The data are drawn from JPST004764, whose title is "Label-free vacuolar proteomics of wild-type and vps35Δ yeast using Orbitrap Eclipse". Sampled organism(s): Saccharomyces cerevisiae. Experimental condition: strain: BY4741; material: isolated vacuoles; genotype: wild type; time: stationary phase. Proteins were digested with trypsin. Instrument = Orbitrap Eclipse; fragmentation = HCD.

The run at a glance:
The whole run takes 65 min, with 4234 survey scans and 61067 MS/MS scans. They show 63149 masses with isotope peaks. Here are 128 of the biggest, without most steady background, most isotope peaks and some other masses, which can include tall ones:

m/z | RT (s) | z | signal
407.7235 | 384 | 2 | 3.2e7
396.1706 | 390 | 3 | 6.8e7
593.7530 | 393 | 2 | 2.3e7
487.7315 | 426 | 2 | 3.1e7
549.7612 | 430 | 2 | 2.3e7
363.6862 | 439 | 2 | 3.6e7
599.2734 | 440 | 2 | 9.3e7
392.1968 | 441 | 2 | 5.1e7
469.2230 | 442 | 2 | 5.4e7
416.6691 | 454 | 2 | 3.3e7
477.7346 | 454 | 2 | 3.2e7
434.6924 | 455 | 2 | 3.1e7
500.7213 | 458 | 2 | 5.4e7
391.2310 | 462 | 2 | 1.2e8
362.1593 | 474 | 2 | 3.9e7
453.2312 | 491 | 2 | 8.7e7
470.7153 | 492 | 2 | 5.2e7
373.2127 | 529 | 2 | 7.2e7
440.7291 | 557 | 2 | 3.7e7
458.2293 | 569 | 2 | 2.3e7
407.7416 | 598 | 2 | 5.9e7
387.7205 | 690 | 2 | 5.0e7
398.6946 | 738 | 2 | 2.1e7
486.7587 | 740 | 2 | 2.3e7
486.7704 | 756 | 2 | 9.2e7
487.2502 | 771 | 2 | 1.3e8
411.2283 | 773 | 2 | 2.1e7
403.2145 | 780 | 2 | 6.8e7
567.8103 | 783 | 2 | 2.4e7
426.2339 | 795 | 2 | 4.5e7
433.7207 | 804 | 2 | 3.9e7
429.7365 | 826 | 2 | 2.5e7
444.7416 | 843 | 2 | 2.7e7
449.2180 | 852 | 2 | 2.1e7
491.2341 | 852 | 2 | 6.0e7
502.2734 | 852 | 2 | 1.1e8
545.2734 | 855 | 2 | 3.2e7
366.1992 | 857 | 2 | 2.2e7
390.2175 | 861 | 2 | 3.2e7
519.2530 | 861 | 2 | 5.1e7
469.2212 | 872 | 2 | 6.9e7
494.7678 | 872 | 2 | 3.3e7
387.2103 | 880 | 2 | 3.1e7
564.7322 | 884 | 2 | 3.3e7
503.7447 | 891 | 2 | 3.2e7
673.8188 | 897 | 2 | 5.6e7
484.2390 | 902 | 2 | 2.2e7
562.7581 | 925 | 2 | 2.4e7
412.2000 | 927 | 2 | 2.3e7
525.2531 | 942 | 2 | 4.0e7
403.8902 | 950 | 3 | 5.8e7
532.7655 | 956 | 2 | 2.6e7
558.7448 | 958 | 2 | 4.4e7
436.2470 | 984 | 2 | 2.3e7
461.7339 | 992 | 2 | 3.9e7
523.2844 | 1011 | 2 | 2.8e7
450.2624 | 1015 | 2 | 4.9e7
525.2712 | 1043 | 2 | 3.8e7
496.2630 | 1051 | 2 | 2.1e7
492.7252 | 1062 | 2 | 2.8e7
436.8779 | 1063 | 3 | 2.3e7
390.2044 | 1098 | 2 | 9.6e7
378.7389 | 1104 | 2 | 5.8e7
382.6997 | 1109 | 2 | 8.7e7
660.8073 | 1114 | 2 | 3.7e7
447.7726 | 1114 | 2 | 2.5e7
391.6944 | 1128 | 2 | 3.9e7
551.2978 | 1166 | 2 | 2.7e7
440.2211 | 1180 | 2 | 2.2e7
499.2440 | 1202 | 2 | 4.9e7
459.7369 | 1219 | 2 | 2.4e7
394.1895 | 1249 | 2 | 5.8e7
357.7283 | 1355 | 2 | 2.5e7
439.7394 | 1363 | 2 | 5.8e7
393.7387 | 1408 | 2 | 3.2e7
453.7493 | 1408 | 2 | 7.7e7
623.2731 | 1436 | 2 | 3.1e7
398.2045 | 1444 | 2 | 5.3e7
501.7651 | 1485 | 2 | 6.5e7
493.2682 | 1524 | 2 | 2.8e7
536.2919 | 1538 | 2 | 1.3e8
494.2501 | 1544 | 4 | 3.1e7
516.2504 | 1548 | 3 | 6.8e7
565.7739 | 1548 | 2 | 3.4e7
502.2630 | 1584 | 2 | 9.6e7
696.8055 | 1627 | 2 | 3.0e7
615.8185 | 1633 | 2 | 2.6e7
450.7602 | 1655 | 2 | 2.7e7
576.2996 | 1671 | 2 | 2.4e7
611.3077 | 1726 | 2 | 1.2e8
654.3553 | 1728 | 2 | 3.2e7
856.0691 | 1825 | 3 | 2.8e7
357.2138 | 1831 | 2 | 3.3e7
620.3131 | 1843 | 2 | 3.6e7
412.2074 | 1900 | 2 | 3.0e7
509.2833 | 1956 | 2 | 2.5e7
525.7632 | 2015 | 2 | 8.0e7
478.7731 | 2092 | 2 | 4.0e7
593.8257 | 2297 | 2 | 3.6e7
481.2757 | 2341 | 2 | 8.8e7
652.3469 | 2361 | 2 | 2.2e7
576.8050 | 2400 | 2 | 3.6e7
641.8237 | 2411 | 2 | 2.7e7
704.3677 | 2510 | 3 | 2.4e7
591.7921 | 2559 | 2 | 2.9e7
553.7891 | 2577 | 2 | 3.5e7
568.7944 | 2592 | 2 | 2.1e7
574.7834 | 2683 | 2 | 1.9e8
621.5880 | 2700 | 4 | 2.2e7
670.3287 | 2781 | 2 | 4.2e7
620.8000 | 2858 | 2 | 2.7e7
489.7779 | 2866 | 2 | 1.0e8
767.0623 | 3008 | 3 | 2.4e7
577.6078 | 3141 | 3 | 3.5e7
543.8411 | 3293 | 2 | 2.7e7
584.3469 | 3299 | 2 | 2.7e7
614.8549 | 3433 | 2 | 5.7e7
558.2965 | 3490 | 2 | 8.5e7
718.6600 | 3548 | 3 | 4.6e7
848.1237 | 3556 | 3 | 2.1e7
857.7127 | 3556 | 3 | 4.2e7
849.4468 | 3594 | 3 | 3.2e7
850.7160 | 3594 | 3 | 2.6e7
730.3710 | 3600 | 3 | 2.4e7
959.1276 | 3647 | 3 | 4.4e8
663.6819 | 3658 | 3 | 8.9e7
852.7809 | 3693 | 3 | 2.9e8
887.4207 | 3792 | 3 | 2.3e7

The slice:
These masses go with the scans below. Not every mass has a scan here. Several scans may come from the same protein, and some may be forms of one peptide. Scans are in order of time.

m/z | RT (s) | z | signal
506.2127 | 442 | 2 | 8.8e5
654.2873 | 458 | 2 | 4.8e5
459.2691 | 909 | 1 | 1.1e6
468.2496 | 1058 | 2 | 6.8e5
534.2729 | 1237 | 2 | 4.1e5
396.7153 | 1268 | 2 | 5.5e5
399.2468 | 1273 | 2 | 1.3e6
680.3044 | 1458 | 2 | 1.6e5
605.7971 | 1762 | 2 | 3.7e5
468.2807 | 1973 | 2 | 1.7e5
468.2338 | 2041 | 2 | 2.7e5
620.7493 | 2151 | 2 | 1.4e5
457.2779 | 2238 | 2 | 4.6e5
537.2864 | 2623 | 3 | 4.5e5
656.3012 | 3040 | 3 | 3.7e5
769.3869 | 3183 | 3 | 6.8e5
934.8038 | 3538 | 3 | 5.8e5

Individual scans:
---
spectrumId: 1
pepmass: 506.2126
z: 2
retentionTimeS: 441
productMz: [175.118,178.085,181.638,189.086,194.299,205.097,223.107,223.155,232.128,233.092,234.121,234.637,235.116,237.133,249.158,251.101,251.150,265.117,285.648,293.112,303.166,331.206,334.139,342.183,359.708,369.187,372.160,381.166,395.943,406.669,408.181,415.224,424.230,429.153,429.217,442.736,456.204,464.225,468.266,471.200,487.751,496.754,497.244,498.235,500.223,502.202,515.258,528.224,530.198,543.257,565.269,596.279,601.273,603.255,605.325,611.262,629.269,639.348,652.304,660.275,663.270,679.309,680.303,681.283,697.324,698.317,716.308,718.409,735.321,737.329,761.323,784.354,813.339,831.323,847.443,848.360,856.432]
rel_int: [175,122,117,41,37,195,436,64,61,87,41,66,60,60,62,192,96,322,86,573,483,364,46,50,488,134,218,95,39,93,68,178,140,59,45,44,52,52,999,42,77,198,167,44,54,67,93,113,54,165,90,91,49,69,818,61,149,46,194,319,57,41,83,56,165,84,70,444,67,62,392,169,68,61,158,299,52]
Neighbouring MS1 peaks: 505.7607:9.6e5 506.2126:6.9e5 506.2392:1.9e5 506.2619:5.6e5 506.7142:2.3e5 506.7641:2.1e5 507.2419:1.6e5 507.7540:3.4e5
Match: YSTGSM(ox)HVN
Chance of being right: 99%
Runners-up: n/a
Interpreted peaks: 223.107 = a2 | 232.128 = y2 | 233.092 = b2-H2O | 251.101 = b2 | 334.139 = b3-H2O | 369.187 = y3 | 372.160 = y7-H2O++ | 381.166 = y7++ | 429.153 = int(GSM(ox)H) | 471.200 = int(SM(ox)HV) | 596.279 = y6-CH4SO | 603.255 = y5 | 660.275 = y6 | 697.324 = y7-CH4SO | 761.323 = y7 | 784.354 = y8-CH4SO | 831.323 = y8-NH3 | 848.360 = y8

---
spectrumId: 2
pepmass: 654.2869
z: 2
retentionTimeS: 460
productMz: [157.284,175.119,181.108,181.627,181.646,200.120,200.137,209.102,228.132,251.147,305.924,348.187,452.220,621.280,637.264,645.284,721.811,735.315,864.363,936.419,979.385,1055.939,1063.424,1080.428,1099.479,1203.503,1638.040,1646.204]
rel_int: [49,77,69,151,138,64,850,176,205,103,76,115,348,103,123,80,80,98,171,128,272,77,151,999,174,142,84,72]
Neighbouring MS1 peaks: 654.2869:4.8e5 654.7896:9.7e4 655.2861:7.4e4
Match: NITDENSGESGGK
Chance of being right: 99%
Runners-up: n/a
Interpreted peaks: 200.137 = a2 | 228.132 = b2 | 348.187 = y4 | 621.280 = y7 | 645.284 = prec-H2O++ | 735.315 = y8 | 864.363 = y9 | 979.385 = y10 | 1063.424 = y11-NH3 | 1080.428 = y11

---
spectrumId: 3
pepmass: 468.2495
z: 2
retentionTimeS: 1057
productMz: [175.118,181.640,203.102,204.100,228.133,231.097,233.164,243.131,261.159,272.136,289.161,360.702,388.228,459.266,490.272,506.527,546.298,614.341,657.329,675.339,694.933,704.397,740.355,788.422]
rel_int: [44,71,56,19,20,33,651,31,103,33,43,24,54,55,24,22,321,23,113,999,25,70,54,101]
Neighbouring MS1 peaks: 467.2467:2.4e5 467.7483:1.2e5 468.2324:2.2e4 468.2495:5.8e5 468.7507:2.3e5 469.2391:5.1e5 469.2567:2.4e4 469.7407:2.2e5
Match: FIESAVNR
Chance of being right: 99%
Runners-up: n/a
Interpreted peaks: 175.118 = y1 | 233.164 = a2 | 243.131 = int(IE) | 261.159 = b2 | 272.136 = y2-NH3 | 289.161 = y2 | 388.228 = y3 | 459.266 = y4 | 546.298 = y5 | 657.329 = y6-H2O | 675.339 = y6 | 788.422 = y7

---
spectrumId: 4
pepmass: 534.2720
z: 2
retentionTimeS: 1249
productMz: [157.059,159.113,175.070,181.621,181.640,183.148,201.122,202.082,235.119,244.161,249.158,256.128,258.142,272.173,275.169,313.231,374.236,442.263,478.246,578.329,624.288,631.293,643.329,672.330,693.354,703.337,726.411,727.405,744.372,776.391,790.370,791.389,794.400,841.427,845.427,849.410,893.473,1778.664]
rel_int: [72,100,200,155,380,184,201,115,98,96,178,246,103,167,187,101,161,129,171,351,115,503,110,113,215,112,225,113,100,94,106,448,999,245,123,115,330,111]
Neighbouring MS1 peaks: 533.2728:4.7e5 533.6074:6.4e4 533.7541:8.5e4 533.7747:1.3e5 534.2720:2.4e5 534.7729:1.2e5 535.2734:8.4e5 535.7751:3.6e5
Match: SSVTDGFVQK
Chance of being right: 99%
Runners-up: n/a
Interpreted peaks: 157.059 = b2-H2O | 175.070 = b2 | 256.128 = b3-H2O | 258.142 = y2-NH3 | 275.169 = y2 | 374.236 = y3 | 578.329 = y5 | 693.354 = y6 | 776.391 = y7-H2O | 794.400 = y7 | 893.473 = y8

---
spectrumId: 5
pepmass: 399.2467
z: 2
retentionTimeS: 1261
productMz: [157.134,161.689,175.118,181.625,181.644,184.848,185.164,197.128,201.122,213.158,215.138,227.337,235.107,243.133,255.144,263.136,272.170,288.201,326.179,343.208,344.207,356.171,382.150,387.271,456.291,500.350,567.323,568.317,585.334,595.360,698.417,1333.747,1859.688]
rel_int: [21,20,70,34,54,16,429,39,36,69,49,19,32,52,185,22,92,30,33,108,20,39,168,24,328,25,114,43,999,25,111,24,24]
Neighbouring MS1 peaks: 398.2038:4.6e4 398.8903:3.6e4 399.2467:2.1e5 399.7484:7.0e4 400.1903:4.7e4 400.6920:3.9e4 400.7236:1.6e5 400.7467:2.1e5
Match: VIEIAPR
Chance of being right: 99%
Runners-up: n/a
Interpreted peaks: 175.118 = y1 | 185.164 = a2 | 213.158 = b2 | 215.138 = int(IE-CO) | 243.133 = int(IE) | 255.144 = y2-NH3 | 272.170 = y2 | 326.179 = y3-NH3 | 343.208 = y3 | 456.291 = y4 | 567.323 = y5-H2O | 585.334 = y5 | 698.417 = y6

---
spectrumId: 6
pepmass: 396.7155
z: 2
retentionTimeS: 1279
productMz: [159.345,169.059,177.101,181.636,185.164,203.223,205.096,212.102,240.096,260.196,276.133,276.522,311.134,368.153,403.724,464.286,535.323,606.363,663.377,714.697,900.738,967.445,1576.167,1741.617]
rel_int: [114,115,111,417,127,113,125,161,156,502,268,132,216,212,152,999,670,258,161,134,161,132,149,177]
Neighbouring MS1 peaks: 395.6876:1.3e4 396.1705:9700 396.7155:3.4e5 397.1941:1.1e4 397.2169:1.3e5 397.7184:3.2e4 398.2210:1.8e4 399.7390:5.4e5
Match: EGAAGFLK
Chance of being right: 99%
Runners-up: n/a
Interpreted peaks: 169.059 = b2-H2O | 177.101 = int(GF-CO) | 205.096 = int(GF) | 240.096 = b3-H2O | 260.196 = y2 | 276.133 = int(AGF) | 311.134 = b4-H2O | 368.153 = b5-H2O | 464.286 = y4 | 535.323 = y5 | 606.363 = y6 | 663.377 = y7

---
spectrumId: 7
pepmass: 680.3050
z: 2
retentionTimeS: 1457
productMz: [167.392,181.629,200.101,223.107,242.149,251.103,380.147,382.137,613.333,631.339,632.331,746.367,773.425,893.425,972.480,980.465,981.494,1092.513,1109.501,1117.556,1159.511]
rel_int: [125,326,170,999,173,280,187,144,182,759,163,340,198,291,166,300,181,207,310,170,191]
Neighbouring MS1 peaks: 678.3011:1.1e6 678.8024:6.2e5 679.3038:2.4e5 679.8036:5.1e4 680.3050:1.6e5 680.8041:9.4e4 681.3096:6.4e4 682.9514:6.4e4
Match: SYESFDPATNTK
Chance of being right: 90%
Runners-up: n/a
Interpreted peaks: 223.107 = a2 | 251.103 = b2 | 380.147 = b3 | 613.333 = y6-H2O | 631.339 = y6 | 746.367 = y7 | 893.425 = y8 | 980.465 = y9 | 1109.501 = y10

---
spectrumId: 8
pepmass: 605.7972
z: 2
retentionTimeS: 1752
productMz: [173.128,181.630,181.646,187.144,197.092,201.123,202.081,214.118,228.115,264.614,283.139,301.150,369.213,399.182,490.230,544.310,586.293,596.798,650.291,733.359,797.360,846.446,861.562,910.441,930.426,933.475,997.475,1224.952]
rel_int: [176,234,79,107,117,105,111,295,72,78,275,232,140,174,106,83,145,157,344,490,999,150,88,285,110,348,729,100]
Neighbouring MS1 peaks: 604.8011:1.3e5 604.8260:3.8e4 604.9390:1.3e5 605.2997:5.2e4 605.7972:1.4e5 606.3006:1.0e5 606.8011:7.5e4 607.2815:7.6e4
Match: VNSLFM(ox)DNVR
Chance of being right: 90%
Runners-up: n/a
Interpreted peaks: 173.128 = int(SL-CO) | 197.092 = b2-NH3 | 201.123 = int(SL) | 202.081 = int(NS) | 214.118 = b2 | 283.139 = b3-H2O | 301.150 = b3 | 399.182 = y6++ | 586.293 = y5-CH4SO | 650.291 = y5 | 733.359 = y6-CH4SO | 797.360 = y6 | 846.446 = y7-CH4SO | 910.441 = y7 | 933.475 = y8-CH4SO | 997.475 = y8

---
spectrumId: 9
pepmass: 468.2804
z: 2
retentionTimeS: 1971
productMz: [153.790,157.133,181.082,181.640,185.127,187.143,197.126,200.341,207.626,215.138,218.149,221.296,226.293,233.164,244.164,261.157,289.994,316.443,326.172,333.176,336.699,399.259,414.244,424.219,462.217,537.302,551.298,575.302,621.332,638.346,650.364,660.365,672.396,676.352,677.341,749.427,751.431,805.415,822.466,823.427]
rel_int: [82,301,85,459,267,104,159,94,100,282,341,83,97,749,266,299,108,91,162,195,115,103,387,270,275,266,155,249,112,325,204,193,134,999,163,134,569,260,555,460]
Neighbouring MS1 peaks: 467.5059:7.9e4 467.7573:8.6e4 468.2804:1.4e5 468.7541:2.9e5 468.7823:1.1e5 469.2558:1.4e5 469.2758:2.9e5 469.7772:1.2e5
Match: IALTLYNK
Chance of being right: 99%
Runners-up: n/a
Interpreted peaks: 157.133 = a2 | 185.127 = b2 | 261.157 = y2 | 399.259 = b4 | 424.219 = y3 | 537.302 = y4 | 621.332 = y5-NH3 | 638.346 = y5 | 751.431 = y6 | 822.466 = y7
Another precursor seems to contribute: LFTLEDAK, 2+, precursor 468.75. Ions: 218.149 = y2 | 333.176 = y3 | 462.217 = y4 | 575.302 = y5 | 676.352 = y6

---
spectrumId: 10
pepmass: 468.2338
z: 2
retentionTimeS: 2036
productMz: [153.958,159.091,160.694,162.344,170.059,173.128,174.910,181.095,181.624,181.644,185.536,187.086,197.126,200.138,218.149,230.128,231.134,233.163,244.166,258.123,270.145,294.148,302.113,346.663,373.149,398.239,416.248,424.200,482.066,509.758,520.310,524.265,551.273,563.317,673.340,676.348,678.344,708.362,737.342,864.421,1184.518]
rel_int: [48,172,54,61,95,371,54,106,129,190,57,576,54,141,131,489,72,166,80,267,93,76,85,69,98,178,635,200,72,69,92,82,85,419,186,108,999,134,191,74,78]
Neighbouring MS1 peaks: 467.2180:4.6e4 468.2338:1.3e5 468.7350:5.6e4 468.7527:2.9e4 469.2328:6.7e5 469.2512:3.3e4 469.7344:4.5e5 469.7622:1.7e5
Match: AWDFPTAK
Chance of being right: 99%
Runners-up: n/a
Interpreted peaks: 159.091 = Imm-W | 200.138 = y2-H2O | 218.149 = y2 | 230.128 = a2 | 258.123 = b2 | 270.145 = int(PTA) | 302.113 = int(WD) | 373.149 = b3 | 398.239 = y4-H2O | 416.248 = y4 | 424.200 = y7-NH3++ | 563.317 = y5 | 678.344 = y6 | 864.421 = y7

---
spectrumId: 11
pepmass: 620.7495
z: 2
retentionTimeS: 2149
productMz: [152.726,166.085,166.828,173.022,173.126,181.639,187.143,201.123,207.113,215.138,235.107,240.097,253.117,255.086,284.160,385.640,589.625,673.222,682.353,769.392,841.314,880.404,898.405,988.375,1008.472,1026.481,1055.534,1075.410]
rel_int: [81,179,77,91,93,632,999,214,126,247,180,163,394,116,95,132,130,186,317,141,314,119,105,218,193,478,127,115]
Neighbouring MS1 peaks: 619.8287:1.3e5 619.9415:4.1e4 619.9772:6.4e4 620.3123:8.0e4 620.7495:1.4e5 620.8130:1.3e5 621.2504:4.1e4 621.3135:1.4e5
Match: GHSEM(ox)DPAFSF
Chance of being right: 99%
Runners-up: n/a
Interpreted peaks: 166.085 = y1 | 235.107 = y2-H2O | 253.117 = y2 | 385.640 = b7++ | 673.222 = b6 | 841.314 = b8 | 988.375 = b9 | 1075.410 = b10

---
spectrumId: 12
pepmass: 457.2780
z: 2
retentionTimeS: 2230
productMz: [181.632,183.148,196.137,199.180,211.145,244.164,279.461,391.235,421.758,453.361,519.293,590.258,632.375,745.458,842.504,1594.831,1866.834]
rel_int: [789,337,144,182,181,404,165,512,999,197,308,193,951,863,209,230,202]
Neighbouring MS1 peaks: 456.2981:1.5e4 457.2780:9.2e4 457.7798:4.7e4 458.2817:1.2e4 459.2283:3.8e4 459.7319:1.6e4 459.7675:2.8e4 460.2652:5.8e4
Match: APIIQFPK
Chance of being right: 99%
Runners-up: n/a
Interpreted peaks: 183.148 = int(PI-CO) | 211.145 = int(PI) | 244.164 = y2 | 391.235 = y3 | 421.758 = y7++ | 519.293 = y4 | 632.375 = y5 | 745.458 = y6 | 842.504 = y7

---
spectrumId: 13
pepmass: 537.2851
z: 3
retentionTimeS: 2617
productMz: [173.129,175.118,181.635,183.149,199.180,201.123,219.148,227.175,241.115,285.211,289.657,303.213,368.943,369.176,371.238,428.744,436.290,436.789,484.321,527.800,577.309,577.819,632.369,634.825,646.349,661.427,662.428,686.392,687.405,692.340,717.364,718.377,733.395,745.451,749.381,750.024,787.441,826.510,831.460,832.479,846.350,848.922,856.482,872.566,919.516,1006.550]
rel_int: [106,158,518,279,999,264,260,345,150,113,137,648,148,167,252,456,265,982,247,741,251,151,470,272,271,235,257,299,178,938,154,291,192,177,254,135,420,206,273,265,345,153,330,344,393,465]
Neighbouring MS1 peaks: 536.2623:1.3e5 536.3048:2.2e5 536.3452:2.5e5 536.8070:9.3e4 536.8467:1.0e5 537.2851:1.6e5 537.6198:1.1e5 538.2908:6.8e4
Match: LLDDFSSSLTIDKR
Chance of being right: 99%
Runners-up: n/a
Interpreted peaks: 175.118 = y1 | 199.180 = a2 | 227.175 = b2 | 303.213 = y2 | 577.309 = y10++ | 632.369 = y5 | 634.825 = y11++ | 692.340 = y12++ | 718.377 = b13++ | 745.451 = y6 | 832.479 = y7 | 919.516 = y8 | 1006.550 = y9

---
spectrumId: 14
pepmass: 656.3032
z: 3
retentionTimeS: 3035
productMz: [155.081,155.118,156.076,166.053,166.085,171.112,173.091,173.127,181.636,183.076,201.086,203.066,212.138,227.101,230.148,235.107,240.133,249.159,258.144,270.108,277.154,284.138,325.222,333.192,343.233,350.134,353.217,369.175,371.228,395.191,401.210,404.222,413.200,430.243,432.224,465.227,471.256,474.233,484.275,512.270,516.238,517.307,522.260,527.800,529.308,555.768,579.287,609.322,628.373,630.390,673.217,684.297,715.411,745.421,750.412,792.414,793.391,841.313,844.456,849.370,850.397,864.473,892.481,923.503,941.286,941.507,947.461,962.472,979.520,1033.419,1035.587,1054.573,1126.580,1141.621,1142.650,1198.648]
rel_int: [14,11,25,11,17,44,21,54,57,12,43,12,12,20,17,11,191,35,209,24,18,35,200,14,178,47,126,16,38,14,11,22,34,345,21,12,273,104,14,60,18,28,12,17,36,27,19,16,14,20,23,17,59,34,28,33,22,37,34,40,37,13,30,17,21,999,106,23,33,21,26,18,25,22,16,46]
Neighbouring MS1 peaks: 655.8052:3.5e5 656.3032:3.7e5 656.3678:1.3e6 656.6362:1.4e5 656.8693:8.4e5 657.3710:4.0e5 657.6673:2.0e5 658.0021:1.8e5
Relative to scan 11, this peptide measures about 726.40 Da heavier. Recurring here: scan 11's b6 and b8. Moved by the same mass: that scan's y1 to 892.481 (y7 here), y2 to 979.520 (y8 here).
Match: GHSEM(ox)DPAFSFDILTQR
Chance of being right: 90%
Runners-up: n/a
Interpreted peaks: 404.222 = y3 | 517.307 = y4 | 630.390 = y5 | 673.217 = b6 | 745.421 = y6 | 841.313 = b8 | 892.481 = y7 | 979.520 = y8 | 1126.580 = y9

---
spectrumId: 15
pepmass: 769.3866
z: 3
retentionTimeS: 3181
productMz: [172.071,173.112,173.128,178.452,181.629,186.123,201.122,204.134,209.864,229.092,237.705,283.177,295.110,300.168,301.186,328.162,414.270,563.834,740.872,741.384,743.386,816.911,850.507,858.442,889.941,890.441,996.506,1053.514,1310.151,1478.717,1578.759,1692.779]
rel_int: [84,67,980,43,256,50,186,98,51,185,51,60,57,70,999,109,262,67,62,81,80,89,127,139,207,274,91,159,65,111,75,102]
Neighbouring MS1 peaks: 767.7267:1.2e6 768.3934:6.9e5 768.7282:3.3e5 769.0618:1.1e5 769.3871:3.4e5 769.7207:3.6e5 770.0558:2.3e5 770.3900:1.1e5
Match: TVNGGVFM(ox)NDEYLSHVILPGK
Chance of being right: 90%
Runners-up: n/a
Interpreted peaks: 172.071 = int(NG) | 173.128 = a2 | 186.123 = y2-H2O | 201.122 = b2 | 204.134 = y2 | 229.092 = int(NGG) | 283.177 = y3-H2O | 295.110 = int(FM(ox)) | 301.186 = y3 | 328.162 = int(VNGG) | 414.270 = y4 | 563.834 = y10++ | 850.507 = y8 | 889.941 = y15++ | 890.441 = y15++ isotope | 996.506 = y18++ | 1053.514 = y19++

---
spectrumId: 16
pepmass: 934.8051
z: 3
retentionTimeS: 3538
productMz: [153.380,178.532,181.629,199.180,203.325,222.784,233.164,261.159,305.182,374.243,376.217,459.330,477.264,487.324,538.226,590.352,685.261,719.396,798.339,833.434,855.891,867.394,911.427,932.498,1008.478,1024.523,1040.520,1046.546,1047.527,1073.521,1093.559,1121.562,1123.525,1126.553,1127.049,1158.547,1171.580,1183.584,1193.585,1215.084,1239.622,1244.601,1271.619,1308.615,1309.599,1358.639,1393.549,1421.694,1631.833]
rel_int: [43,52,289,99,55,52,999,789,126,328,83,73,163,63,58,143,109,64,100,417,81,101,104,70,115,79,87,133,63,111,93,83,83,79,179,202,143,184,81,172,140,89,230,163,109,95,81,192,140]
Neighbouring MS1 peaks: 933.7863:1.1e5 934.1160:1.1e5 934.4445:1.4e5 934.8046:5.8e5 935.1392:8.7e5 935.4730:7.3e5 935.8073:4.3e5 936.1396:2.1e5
Match: FILIGDVHEM(ox)PILDM(ox)NVNEITASAK
Chance of being right: 99%
Runners-up: n/a
Interpreted peaks: 233.164 = a2 | 261.159 = b2 | 305.182 = y3 | 374.243 = b3 | 376.217 = y4 | 459.330 = a4 | 477.264 = y5 | 487.324 = b4 | 590.352 = y6 | 719.396 = y7 | 833.434 = y8 | 932.498 = y9 | 1046.546 = y10 | 1158.547 = y21++ | 1171.580 = b10 | 1193.585 = y11 | 1215.084 = y22++ | 1239.622 = y23-CH4SO++ | 1244.601 = y12-CH4SO | 1271.619 = y23++ | 1308.615 = y12 | 1421.694 = y13 | 1631.833 = y15

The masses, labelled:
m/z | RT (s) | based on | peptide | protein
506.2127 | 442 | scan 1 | YSTGSM(ox)HVN | VPS13
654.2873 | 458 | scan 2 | NITDENSGESGGK | VPS13
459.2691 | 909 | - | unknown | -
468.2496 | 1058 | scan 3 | FIESAVNR | VPS13
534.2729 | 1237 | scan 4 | SSVTDGFVQK | VPS13
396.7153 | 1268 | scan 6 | EGAAGFLK | VPS13
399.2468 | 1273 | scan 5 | VIEIAPR | VPS13
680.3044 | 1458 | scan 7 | SYESFDPATNTK | VPS13
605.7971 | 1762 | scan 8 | VNSLFM(ox)DNVR | VPS13
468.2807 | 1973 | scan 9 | IALTLYNK | VPS13
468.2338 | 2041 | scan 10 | AWDFPTAK | VPS13
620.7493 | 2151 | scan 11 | GHSEM(ox)DPAFSF | VPS13
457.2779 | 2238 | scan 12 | APIIQFPK | VPS13
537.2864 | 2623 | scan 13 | LLDDFSSSLTIDKR | VPS13
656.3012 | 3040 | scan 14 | GHSEM(ox)DPAFSFDILTQR | VPS13
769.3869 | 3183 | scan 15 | TVNGGVFM(ox)NDEYLSHVILPGK | VPS13
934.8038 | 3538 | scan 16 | FILIGDVHEM(ox)PILDM(ox)NVNEITASAK | VPS13

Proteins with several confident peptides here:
- Scans 1, 2, 3, 4, 5, 6, 7, 8, 9, 10, 11, 12, 13, 14, 15 and 16: 16 peptides of Intermembrane lipid transfer protein VPS13 (VPS13, Q07878). These scans cover residues 1143-1154, 1162-1178, 1221-1228, 1345-1357, 1408-1415, 1626-1639, 1753-1777, 1819-1835, 2315-2321, 2477-2484, 2566-2575, 2800-2809, 2964-2971 and 3042-3062 of its 3144 residues.